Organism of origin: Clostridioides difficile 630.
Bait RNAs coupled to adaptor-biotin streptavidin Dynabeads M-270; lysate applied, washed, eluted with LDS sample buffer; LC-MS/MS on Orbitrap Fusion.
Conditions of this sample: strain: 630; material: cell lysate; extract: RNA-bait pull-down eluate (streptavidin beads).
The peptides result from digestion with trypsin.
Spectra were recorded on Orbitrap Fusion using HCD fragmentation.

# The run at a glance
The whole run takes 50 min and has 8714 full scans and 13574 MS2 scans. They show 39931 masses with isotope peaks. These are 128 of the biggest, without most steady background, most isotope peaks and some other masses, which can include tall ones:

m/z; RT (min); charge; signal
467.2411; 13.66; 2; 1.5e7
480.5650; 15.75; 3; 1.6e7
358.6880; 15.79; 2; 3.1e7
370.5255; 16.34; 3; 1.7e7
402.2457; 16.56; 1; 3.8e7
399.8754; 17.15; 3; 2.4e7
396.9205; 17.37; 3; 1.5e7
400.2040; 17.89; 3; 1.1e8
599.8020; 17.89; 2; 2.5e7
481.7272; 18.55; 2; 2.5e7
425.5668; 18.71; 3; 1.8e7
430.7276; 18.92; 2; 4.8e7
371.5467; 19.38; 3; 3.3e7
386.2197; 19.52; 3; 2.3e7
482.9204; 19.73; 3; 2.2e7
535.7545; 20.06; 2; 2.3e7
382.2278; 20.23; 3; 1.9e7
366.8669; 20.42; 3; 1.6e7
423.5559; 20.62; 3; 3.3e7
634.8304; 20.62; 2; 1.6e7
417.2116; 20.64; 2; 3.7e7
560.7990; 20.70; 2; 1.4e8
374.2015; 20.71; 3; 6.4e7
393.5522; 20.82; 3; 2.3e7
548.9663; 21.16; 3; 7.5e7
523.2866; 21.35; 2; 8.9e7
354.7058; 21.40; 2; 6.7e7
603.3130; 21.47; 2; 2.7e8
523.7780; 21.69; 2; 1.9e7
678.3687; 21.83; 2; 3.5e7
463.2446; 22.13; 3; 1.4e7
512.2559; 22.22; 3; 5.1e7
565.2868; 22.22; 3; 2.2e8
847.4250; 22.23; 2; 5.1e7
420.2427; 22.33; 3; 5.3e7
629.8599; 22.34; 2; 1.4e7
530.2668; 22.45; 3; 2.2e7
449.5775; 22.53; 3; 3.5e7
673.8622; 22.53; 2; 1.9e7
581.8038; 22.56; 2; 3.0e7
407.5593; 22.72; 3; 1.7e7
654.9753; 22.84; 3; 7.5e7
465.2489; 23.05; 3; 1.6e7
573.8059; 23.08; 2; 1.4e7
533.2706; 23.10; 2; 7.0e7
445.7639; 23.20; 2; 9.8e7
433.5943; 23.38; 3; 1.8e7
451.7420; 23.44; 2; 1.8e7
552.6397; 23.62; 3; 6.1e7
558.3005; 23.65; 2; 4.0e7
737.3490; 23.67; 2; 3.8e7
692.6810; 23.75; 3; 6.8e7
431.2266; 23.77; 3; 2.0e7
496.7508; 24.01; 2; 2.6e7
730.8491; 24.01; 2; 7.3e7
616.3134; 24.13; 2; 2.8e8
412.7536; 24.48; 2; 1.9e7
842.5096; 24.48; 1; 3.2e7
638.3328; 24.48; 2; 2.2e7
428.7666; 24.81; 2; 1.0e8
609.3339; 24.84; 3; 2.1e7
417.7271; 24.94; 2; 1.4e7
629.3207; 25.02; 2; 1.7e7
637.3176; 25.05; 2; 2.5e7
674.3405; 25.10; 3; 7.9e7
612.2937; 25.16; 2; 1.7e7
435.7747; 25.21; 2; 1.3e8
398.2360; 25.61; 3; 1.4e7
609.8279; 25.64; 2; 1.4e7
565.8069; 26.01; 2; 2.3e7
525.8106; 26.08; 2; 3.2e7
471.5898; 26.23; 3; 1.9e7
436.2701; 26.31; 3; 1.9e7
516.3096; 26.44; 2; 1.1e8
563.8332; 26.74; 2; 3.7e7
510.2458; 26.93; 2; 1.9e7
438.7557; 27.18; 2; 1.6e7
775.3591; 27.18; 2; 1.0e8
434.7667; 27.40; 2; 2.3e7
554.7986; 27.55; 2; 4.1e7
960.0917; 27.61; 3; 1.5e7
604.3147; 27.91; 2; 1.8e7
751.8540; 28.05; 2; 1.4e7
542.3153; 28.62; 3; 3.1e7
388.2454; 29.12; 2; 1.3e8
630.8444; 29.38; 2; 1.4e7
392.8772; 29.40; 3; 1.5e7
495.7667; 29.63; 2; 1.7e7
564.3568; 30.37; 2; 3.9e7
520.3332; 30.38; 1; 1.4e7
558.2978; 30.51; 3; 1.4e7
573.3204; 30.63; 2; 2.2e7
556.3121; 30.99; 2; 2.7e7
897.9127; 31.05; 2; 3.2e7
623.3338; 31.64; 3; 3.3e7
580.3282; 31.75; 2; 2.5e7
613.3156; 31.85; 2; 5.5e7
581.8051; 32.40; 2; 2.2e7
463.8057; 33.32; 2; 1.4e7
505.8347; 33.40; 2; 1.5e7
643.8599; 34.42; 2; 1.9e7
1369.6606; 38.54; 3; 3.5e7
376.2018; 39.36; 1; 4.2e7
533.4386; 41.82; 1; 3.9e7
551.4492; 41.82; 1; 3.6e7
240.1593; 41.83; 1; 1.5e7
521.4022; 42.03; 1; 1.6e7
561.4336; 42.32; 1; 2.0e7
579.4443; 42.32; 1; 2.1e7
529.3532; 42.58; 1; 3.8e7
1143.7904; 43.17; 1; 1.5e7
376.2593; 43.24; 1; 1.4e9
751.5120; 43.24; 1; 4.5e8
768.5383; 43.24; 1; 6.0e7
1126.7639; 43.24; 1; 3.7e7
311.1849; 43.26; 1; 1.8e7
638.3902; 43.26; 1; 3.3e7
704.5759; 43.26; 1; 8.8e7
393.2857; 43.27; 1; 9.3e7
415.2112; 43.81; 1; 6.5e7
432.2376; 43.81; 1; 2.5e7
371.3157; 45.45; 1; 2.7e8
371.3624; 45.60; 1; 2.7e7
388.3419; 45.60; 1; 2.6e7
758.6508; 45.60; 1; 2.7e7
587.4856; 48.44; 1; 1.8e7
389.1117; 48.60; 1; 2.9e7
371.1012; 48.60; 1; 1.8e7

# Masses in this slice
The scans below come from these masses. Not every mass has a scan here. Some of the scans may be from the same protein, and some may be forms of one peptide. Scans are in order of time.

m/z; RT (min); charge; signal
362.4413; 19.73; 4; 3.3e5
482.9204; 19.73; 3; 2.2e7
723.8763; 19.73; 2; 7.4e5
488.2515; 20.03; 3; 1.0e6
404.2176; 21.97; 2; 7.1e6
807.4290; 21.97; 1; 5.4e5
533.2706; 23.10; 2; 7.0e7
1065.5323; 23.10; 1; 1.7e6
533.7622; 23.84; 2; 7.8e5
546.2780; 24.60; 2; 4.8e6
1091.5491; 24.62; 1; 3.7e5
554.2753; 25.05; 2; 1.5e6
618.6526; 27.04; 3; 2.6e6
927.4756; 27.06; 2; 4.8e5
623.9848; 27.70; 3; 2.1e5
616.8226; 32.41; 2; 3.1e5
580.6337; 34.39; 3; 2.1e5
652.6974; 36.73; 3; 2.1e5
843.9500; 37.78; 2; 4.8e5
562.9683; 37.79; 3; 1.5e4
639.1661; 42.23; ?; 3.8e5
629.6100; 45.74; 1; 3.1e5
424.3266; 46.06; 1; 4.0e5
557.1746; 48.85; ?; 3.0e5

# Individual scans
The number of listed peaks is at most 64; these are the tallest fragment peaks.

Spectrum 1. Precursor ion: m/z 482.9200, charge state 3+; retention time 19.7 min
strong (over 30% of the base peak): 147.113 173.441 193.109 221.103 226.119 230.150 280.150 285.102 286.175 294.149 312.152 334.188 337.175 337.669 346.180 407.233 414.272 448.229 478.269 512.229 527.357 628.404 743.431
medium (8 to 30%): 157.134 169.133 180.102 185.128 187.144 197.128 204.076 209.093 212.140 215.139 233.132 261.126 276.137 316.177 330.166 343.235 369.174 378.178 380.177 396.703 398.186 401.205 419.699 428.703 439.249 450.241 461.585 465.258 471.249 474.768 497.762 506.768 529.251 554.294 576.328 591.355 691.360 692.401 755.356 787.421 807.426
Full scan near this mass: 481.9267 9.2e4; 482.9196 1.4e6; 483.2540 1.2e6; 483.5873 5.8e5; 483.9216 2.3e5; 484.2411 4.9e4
Labelled peaks: y1 at 147.113; y2 at 294.149; y3 at 407.233; y4 at 478.269; y5 at 591.355; y6 at 692.401; y7 at 807.426; b2 at 285.102; b3 at 398.186; b4 at 512.229; b6 at 755.356; b6++ at 378.178; b7++ at 428.703; y2-CH4SO at 230.150; y2-H2O at 276.137; y3-CH4SO at 343.235; y4-CH4SO at 414.272; y5-CH4SO at 527.357; y6-CH4SO at 628.404; y7-CH4SO at 743.431; b2-CH4SO at 221.103; b3-CH4SO at 334.188; b3-H2O at 380.177; b4-CH4SO at 448.229; b5-CH4SO at 576.328; b5-NH3++ at 312.152; b6-H2O++ at 369.174; b7-H2O++ at 419.699; p-CH4SO+++ at 461.585; TLA internal at 286.175; DTL internal at 330.166; DTLA internal at 401.205
Hits:
- HM[+15.9949]INKDTLAIM[+15.9949]K (prob. 99%)

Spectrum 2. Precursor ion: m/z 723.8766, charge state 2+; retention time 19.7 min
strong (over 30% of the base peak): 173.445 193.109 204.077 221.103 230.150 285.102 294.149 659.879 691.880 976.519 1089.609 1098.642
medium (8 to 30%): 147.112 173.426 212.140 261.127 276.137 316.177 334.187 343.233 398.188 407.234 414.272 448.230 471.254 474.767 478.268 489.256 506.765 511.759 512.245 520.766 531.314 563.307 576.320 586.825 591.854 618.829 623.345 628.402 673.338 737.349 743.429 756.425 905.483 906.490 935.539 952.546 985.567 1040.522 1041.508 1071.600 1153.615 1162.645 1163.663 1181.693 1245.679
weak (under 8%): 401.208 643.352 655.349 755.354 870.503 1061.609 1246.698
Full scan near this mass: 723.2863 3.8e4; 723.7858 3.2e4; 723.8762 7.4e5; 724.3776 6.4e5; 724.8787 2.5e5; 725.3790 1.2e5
Same neutral mass as scan 1, in a different charge state and at about the same time. Shared peaks include that scan's b2, b3, b6, y1, y2, y3 and y4.
Labelled peaks: y1 at 147.112; y2 at 294.149; y3 at 407.234; y4 at 478.268; y8 at 935.539; y10 at 1162.645; y11++ at 655.349; b2 at 285.102; b3 at 398.188; b6 at 755.354; b9 at 1040.522; b9++ at 520.766; b10 at 1153.615; y2-CH4SO at 230.150; y2-H2O at 276.137; y3-CH4SO at 343.233; y4-CH4SO at 414.272; y6-CH4SO at 628.402; y7-CH4SO at 743.429; y9-CH4SO at 985.567; y11-CH4SO++ at 623.345; b2-CH4SO at 221.103; b3-CH4SO at 334.187; b4-CH4SO at 448.230; b6-H2O at 737.349; b8-CH4SO at 905.483; b9-CH4SO at 976.519; b9-H2O++ at 511.759; b9-NH3++ at 512.245; b10-CH4SO at 1089.609; p-CH4SO++ at 691.880; DTLA internal at 401.208
Hits:
- HM[+15.9949]INKDTLAIM[+15.9949]K (prob. 99%)

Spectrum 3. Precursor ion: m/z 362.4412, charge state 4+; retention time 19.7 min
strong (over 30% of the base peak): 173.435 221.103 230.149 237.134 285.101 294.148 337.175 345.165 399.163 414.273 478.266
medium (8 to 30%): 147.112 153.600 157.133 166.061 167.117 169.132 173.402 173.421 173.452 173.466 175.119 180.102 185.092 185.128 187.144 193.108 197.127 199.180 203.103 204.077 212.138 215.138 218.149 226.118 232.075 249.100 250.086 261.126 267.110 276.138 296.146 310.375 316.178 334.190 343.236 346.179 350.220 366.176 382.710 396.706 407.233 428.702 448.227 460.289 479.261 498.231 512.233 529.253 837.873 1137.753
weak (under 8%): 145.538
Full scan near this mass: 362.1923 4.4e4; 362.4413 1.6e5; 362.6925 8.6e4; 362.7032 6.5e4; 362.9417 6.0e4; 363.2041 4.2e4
Same neutral mass as scan 1, at another charge and at about the same time. The peaks in common include that scan's b2, b4, b7++, y1, y2, y3 and y4.
Labelled peaks: y1 at 147.112; y2 at 294.148; y3 at 407.233; y4 at 478.266; b2 at 285.101; b4 at 512.233; b7++ at 428.702; y2-CH4SO at 230.149; y2-H2O at 276.138; y3-CH4SO at 343.236; y4-CH4SO at 414.273; b2-CH4SO at 221.103; b4-CH4SO at 448.227
Hits:
- HM[+15.9949]INKDTLAIM[+15.9949]K (prob. 99%)

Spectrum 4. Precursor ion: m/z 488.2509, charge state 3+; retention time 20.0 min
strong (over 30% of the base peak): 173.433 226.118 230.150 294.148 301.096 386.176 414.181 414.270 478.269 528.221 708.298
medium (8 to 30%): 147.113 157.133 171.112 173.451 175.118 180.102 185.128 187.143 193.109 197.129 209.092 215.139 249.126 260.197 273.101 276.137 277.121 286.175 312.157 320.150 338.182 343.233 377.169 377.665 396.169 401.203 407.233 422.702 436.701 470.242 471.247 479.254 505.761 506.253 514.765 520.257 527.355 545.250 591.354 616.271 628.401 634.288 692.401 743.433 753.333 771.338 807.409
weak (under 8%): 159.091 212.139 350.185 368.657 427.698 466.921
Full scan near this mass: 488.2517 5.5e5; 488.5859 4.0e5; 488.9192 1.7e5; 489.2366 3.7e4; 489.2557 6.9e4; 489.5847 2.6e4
Against scan 2, the neutral mass is about 15.99 Da heavier. Shared peaks include that scan's y1, y2, y3 and y4. Shifted by that mass: that scan's b2 to 301.096, b3 to 414.181, b6 to 771.338.
Labelled peaks: y1 at 147.113; y2 at 294.148; y3 at 407.233; y4 at 478.269; y5 at 591.354; y6 at 692.401; b2 at 301.096; b3 at 414.181; b4 at 528.221; b6 at 771.338; b6++ at 386.176; b7++ at 436.701; y2-CH4SO at 230.150; y2-H2O at 276.137; y2-NH3 at 277.121; y3-CH4SO at 343.233; y4-CH4SO at 414.270; y5-CH4SO at 527.355; y6-CH4SO at 628.401; y7-CH4SO at 743.433; b3-H2O at 396.169; b5-NH3++ at 320.150; b6-H2O at 753.333; b6-H2O++ at 377.169; b6-NH3++ at 377.665; b7-H2O++ at 427.698; a2 at 273.101; p-CH4SO+++ at 466.921; LA-CO internal at 157.133; LA internal at 185.128; TL-CO internal at 187.143; TL-H2O internal at 197.129; TL internal at 215.139; TLA internal at 286.175; DTLA internal at 401.203
Hits:
- HM[+31.9898]INKDTLAIM[+15.9949]K (prob. 85%)

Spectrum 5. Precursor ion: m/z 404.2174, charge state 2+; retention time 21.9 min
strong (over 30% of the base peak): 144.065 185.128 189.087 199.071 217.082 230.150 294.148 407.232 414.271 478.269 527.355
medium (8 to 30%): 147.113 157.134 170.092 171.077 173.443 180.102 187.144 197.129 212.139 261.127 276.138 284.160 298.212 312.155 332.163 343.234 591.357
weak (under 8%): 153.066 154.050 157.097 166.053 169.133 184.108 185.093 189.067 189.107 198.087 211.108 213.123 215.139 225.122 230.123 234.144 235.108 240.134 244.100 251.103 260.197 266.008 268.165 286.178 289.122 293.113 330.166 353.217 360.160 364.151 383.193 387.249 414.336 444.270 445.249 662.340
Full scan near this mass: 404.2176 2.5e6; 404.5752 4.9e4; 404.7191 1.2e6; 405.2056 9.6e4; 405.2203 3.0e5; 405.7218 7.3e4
Relative to scan 3, this peptide measures about 639.32 Da lighter. Shared peaks include scan 3's y1, y2, y3 and y4.
Labelled peaks: y1 at 147.113; y2 at 294.148; y3 at 407.232; y4 at 478.269; y5 at 591.357; b2 at 217.082; b3 at 330.166; y2-CH4SO at 230.150; y2-H2O at 276.138; y3-CH4SO at 343.234; y4-CH4SO at 414.271; y5-CH4SO at 527.355; b2-H2O at 199.071; b3-H2O at 312.155; b4-H2O at 383.193; a2 at 189.087; TLA-H2O internal at 268.165; TLA internal at 286.178; LAI internal at 298.212; AIM[+15.9949] internal at 332.163; LAIM[+15.9949] internal at 445.249
Hits:
- DTLAIM[+15.9949]K (prob. 98%)

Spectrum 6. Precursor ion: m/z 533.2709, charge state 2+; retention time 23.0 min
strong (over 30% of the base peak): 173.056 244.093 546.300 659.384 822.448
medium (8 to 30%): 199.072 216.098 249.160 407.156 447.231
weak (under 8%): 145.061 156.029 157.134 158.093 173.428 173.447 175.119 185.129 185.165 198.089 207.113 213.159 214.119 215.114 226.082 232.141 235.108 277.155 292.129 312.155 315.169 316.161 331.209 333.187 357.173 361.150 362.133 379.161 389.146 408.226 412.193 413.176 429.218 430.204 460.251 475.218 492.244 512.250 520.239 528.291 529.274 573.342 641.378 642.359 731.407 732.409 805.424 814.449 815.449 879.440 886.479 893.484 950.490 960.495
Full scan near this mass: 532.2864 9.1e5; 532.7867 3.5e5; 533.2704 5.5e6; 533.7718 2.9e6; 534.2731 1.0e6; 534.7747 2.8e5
Labelled peaks: y1 at 175.119; y2 at 232.141; y3 at 333.187; y4 at 447.231; y5 at 546.300; y6 at 659.384; y7 at 822.448; y8 at 893.484; b2 at 173.056; b3 at 244.093; b4 at 407.156; b5 at 520.239; y1-NH3 at 158.093; y2-NH3 at 215.114; y3-NH3 at 316.161; y4-H2O at 429.218; y4-NH3 at 430.204; y5-H2O at 528.291; y5-NH3 at 529.274; y6-H2O at 641.378; y6-NH3 at 642.359; y7-NH3 at 805.424; b3-H2O at 226.082; b4-H2O at 389.146; a2 at 145.061; a3 at 216.098; a4 at 379.161; a5 at 492.244; IV-CO internal at 185.165; AY-CO internal at 207.113; IV internal at 213.159; VN internal at 214.119; AY internal at 235.108; YI-CO internal at 249.160; YI internal at 277.155; GAY internal at 292.129; VNT internal at 315.169
Hits:
- DGAYIVNTGR (prob. 99%)

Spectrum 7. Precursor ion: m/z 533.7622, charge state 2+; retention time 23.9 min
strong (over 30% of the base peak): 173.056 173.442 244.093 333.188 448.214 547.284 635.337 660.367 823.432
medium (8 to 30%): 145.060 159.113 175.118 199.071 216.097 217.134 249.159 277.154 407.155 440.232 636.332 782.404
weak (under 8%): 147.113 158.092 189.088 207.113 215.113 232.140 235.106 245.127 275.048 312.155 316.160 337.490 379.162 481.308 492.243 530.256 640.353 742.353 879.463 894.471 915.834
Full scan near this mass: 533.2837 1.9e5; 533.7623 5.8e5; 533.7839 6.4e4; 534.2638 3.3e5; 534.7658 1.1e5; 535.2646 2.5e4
Compared with scan 6, the neutral mass is about 0.98 Da heavier. Recurring here: that scan's b2, b3, b4, y1, y2 and y3. Shifted by that mass: that scan's y4 to 448.214, y5 to 547.284, y6 to 660.367, y7 to 823.432, y8 to 894.471.
Labelled peaks: y1 at 175.118; y2 at 232.140; y3 at 333.188; y4 at 448.214; y5 at 547.284; y6 at 660.367; y7 at 823.432; y8 at 894.471; b2 at 173.056; b3 at 244.093; b4 at 407.155; y1-NH3 at 158.092; y2-NH3 at 215.113; y3-NH3 at 316.160; y5-NH3 at 530.256; a2 at 145.060; a3 at 216.097; a4 at 379.162; AY-CO internal at 207.113; AY internal at 235.106; YI-CO internal at 249.159; YI internal at 277.154
Hits:
- DGAYIVN[+0.9840]TGR (prob. 99%)

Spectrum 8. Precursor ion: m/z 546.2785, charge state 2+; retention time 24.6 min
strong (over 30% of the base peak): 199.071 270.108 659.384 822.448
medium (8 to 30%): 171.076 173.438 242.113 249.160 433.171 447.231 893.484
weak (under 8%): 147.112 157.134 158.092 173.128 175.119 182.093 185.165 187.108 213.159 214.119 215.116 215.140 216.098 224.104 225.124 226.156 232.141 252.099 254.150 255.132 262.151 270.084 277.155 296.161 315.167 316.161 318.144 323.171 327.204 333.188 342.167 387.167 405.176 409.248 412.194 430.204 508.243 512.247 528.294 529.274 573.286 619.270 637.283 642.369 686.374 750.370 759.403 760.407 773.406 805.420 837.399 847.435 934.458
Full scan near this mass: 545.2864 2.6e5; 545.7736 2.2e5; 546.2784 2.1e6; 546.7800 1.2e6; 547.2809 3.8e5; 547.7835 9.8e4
Against scan 6, this peptide measures about 26.02 Da heavier. Recurring here: that scan's y1, y2, y3, y4, y6, y7 and y8. Moved by the same mass: scan 6's b2 to 199.071, b3 to 270.108, b4 to 433.171.
Labelled peaks: y1 at 175.119; y2 at 232.141; y3 at 333.188; y4 at 447.231; y6 at 659.384; y7 at 822.448; y8 at 893.484; b2 at 199.071; b3 at 270.108; b4 at 433.171; y1-NH3 at 158.092; y2-NH3 at 215.116; y3-NH3 at 316.161; y4-NH3 at 430.204; y5-H2O at 528.294; y5-NH3 at 529.274; y7-NH3 at 805.420; b3-H2O at 252.099; a2 at 171.076; a3 at 242.113; a4 at 405.176; IV-CO internal at 185.165; IV internal at 213.159; VN internal at 214.119; NT internal at 216.098; YI-CO internal at 249.160; YI internal at 277.155; VNT internal at 315.167; IVN internal at 327.204
Hits:
- [+26.0157]-DGAYIVNTGR (prob. 90%)

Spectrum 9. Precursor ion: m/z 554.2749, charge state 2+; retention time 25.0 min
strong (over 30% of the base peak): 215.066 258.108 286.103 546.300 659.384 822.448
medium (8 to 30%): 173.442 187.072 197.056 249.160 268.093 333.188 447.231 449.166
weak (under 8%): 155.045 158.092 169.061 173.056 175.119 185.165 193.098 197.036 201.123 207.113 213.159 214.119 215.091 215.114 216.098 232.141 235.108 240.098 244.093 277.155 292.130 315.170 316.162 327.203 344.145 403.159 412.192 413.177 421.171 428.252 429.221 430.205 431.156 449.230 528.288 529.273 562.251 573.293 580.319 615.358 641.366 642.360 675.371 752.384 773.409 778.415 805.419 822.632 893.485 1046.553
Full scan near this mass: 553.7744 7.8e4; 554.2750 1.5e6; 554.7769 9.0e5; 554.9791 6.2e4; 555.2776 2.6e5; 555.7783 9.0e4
Against scan 6, this peptide measures about 42.01 Da heavier. Recurring here: scan 6's y1, y2, y3, y4, y5, y6, y7 and y8. Moved by the same mass: scan 6's b2 to 215.066, b3 to 286.103, b4 to 449.166, b5 to 562.251.
Labelled peaks: y1 at 175.119; y2 at 232.141; y3 at 333.188; y4 at 447.231; y5 at 546.300; y6 at 659.384; y7 at 822.448; y8 at 893.485; b2 at 215.066; b3 at 286.103; b4 at 449.166; b5 at 562.251; y1-NH3 at 158.092; y2-NH3 at 215.114; y3-NH3 at 316.162; y4-H2O at 429.221; y4-NH3 at 430.205; y5-H2O at 528.288; y5-NH3 at 529.273; y6-NH3 at 642.360; y7-NH3 at 805.419; b2-H2O at 197.056; b3-H2O at 268.093; b4-H2O at 431.156; a2 at 187.072; a3 at 258.108; a4 at 421.171; IV-CO internal at 185.165; AY-CO internal at 207.113; IV internal at 213.159; VN internal at 214.119; NT internal at 216.098; AY internal at 235.108; YI-CO internal at 249.160; YI internal at 277.155; GAY internal at 292.130; IVN internal at 327.203; IVNT internal at 428.252
Hits:
- [+42.0106]-DGAYIVNTGR (prob. 85%)

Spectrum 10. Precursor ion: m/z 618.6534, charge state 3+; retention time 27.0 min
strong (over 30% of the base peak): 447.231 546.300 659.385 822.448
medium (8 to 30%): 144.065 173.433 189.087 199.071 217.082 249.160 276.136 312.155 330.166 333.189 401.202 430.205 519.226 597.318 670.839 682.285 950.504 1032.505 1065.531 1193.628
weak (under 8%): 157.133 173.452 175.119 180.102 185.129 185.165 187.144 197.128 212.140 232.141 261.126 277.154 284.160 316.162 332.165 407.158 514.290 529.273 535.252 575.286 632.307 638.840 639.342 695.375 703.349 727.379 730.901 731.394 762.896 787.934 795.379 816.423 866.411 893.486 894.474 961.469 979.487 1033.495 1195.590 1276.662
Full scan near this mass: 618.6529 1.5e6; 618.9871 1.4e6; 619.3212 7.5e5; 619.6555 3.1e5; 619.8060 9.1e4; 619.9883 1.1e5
Against scan 5, the neutral mass is about 1046.52 Da heavier. The peaks in common include scan 5's b2 and b3. Moved by the same mass: that scan's y1 to 1193.628 (y11 here).
Labelled peaks: y1 at 175.119; y2 at 232.141; y3 at 333.189; y4 at 447.231; y5 at 546.300; y6 at 659.385; y7 at 822.448; y8 at 893.486; y9 at 950.504; y10 at 1065.531; y11 at 1193.628; y11++ at 597.318; y12++ at 670.839; y13++ at 727.379; y14++ at 762.896; b2 at 217.082; b3 at 330.166; b4 at 401.202; b5 at 514.290; b9 at 961.469; b10 at 1032.505; y3-NH3 at 316.162; y4-NH3 at 430.205; y5-NH3 at 529.273; y12-CH4SO at 1276.662; y12-CH4SO++ at 638.840; y13-CH4SO++ at 695.375; y14-CH4SO++ at 730.901; b2-H2O at 199.071; b3-H2O at 312.155; a2 at 189.087; LA-CO internal at 157.133; LA internal at 185.129; YI-CO internal at 249.160; IM[+15.9949] internal at 261.126; M[+15.9949]K internal at 276.136; YI internal at 277.154; AIM[+15.9949] internal at 332.165; DGAY internal at 407.158; y12-CH4SO++ iso1 at 639.342
Hits:
- DTLAIM[+15.9949]KDGAYIVNTGR (prob. 99%)

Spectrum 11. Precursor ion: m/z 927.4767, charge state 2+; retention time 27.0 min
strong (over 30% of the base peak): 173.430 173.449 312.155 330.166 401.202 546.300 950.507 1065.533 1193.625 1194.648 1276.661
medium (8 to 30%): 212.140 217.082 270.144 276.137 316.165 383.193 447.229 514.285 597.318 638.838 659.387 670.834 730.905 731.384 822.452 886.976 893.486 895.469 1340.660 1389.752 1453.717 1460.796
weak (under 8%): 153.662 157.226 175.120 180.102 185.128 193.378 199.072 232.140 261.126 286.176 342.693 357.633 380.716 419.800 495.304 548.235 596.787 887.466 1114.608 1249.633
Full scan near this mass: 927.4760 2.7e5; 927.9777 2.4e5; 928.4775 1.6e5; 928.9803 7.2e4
Same neutral mass as scan 10, in a different charge state and at about the same time. The peaks in common include that scan's y6, y7, y8, y9, y10, y11, y11++ and y12++.
Labelled peaks: y1 at 175.120; y2 at 232.140; y4 at 447.229; y5 at 546.300; y6 at 659.387; y7 at 822.452; y8 at 893.486; y9 at 950.507; y10 at 1065.533; y11 at 1193.625; y11++ at 597.318; y12 at 1340.660; y12++ at 670.834; b2 at 217.082; b3 at 330.166; b4 at 401.202; b5 at 514.285; y3-NH3 at 316.165; y12-CH4SO at 1276.661; y12-CH4SO++ at 638.838; y13-CH4SO at 1389.752; b2-H2O at 199.072; b3-H2O at 312.155; b4-H2O at 383.193; p-CH4SO++ at 895.469; LA internal at 185.128; IM[+15.9949] internal at 261.126; M[+15.9949]K internal at 276.137; TLA internal at 286.176
Hits:
- DTLAIM[+15.9949]KDGAYIVNTGR (prob. 99%)

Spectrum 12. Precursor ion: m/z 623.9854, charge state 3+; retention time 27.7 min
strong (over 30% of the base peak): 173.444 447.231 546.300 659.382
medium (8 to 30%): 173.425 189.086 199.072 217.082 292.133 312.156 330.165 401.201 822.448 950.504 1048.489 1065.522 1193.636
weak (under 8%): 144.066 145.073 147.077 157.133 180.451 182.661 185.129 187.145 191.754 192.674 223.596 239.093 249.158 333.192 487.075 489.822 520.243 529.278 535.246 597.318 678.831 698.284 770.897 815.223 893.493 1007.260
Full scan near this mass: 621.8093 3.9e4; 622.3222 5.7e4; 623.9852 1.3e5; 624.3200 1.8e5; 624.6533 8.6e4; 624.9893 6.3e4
Against scan 11, the neutral mass is about 16.00 Da heavier. Recurring here: scan 11's y5, y6, y7, y8, y9, y10, y11 and y11++. Moved by the same mass, divided by the ion's charge: that scan's y12++ to 678.831.
Labelled peaks: y3 at 333.192; y4 at 447.231; y5 at 546.300; y6 at 659.382; y7 at 822.448; y8 at 893.493; y9 at 950.504; y10 at 1065.522; y11 at 1193.636; y11++ at 597.318; y12++ at 678.831; y14++ at 770.897; b2 at 217.082; b3 at 330.165; b4 at 401.201; b10 at 1048.489; y5-NH3 at 529.278; b2-H2O at 199.072; b3-H2O at 312.156; a2 at 189.086; LA-CO internal at 157.133; LA internal at 185.129; M[+31.9898]K internal at 292.133; IM[+31.9898]KD internal at 520.243
Hits:
- DTLAIM[+31.9898]KDGAYIVNTGR (prob. 90%)

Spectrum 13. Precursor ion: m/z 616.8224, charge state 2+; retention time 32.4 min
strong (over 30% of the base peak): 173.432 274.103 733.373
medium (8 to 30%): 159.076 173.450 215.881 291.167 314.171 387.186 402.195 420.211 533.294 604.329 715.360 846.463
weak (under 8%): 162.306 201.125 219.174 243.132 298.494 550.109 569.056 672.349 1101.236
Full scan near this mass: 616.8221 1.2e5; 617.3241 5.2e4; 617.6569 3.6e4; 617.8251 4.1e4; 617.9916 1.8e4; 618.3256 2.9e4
Labelled peaks: y3 at 291.167; y4 at 420.211; y5 at 533.294; y6 at 604.329; y7 at 733.373; y8 at 846.463; b2 at 159.076; b3 at 274.103; b4 at 387.186; y4-H2O at 402.195; y7-H2O at 715.360; IE internal at 243.132; IEA internal at 314.171
Hits:
- TGDLIEALESGK (prob. 99%)

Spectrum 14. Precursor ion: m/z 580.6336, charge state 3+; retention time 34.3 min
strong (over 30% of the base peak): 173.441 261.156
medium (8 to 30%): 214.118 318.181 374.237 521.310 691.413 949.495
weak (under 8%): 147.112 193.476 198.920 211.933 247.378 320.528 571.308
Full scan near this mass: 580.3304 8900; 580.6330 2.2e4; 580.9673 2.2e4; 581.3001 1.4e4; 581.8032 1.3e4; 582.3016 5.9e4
Labelled peaks: y1 at 147.112; y2 at 261.156; y3 at 374.237; y4 at 521.310; y6 at 691.413; b3 at 214.118; GLF internal at 318.181
Hits:
- AAALDTFETEGLFLNK (prob. 90%)

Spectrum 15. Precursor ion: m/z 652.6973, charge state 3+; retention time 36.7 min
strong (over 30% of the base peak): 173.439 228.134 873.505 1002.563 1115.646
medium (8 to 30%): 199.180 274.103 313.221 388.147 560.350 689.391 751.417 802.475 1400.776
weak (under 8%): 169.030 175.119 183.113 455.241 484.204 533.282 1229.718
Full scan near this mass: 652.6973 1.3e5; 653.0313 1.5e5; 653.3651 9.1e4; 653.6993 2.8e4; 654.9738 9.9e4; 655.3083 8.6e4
Labelled peaks: y1 at 175.119; y5 at 560.350; y6 at 689.391; y7 at 802.475; y8 at 873.505; y9 at 1002.563; y10 at 1115.646; y13 at 1400.776; y14++ at 751.417; b3 at 228.134; TGD internal at 274.103; NTGD internal at 388.147
Hits:
- GGLINTGDLIEALESGKIR (prob. 99%)

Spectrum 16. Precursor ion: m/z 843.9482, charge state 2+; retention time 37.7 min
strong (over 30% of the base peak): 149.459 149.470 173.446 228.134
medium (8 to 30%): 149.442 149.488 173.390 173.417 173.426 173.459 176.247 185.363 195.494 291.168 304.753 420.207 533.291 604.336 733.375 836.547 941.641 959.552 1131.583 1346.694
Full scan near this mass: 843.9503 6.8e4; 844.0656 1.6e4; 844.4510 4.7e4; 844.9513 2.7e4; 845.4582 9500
Compared with scan 15, this peptide measures about 269.19 Da lighter. The peaks in common include scan 15's b3. Shifted by that mass: that scan's y5 to 291.168 (y3 here), y6 to 420.207 (y4 here), y7 to 533.291 (y5 here), y9 to 733.375 (y7 here), y13 to 1131.583 (y11 here).
Labelled peaks: y3 at 291.168; y4 at 420.207; y5 at 533.291; y6 at 604.336; y7 at 733.375; y9 at 959.552; y11 at 1131.583; y13 at 1346.694; b3 at 228.134
Hits:
- GGLINTGDLIEALESGK (prob. 99%)

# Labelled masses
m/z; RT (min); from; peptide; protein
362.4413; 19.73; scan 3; HM[+15.9949]INKDTLAIM[+15.9949]K; ldhA
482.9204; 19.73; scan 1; HM[+15.9949]INKDTLAIM[+15.9949]K; ldhA
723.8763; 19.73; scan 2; HM[+15.9949]INKDTLAIM[+15.9949]K; ldhA
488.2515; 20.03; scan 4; HM[+31.9898]INKDTLAIM[+15.9949]K; ldhA
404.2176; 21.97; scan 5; DTLAIM[+15.9949]K; ldhA
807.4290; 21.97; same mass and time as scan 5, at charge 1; DTLAIM[+15.9949]K; ldhA
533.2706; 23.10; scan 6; DGAYIVNTGR; ldhA
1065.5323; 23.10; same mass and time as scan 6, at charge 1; DGAYIVNTGR; ldhA
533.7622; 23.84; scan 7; DGAYIVN[+0.9840]TGR; ldhA
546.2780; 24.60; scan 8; [+26.0157]-DGAYIVNTGR; ldhA
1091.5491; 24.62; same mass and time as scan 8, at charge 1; [+26.0157]-DGAYIVNTGR; ldhA
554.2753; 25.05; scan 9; [+42.0106]-DGAYIVNTGR; ldhA
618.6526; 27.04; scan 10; DTLAIM[+15.9949]KDGAYIVNTGR; ldhA
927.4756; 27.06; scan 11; DTLAIM[+15.9949]KDGAYIVNTGR; ldhA
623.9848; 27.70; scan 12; DTLAIM[+31.9898]KDGAYIVNTGR; ldhA
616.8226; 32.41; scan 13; TGDLIEALESGK; ldhA
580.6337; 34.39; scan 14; AAALDTFETEGLFLNK; ldhA
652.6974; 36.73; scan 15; GGLINTGDLIEALESGKIR; ldhA
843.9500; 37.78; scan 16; GGLINTGDLIEALESGK; ldhA
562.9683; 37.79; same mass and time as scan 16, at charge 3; GGLINTGDLIEALESGK; ldhA
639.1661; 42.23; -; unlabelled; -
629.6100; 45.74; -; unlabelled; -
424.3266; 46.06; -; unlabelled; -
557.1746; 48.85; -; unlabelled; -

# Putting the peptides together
- Scans 1, 2, 3, 4, 5, 6, 7, 8, 9, 10, 11, 12, 13, 14, 15 and 16: 8 peptides of D-2-hydroxyacid dehydrogenase (NAD(+)) (ldhA, Q5U922). These scans cover residues 216-272 of its 332 residues.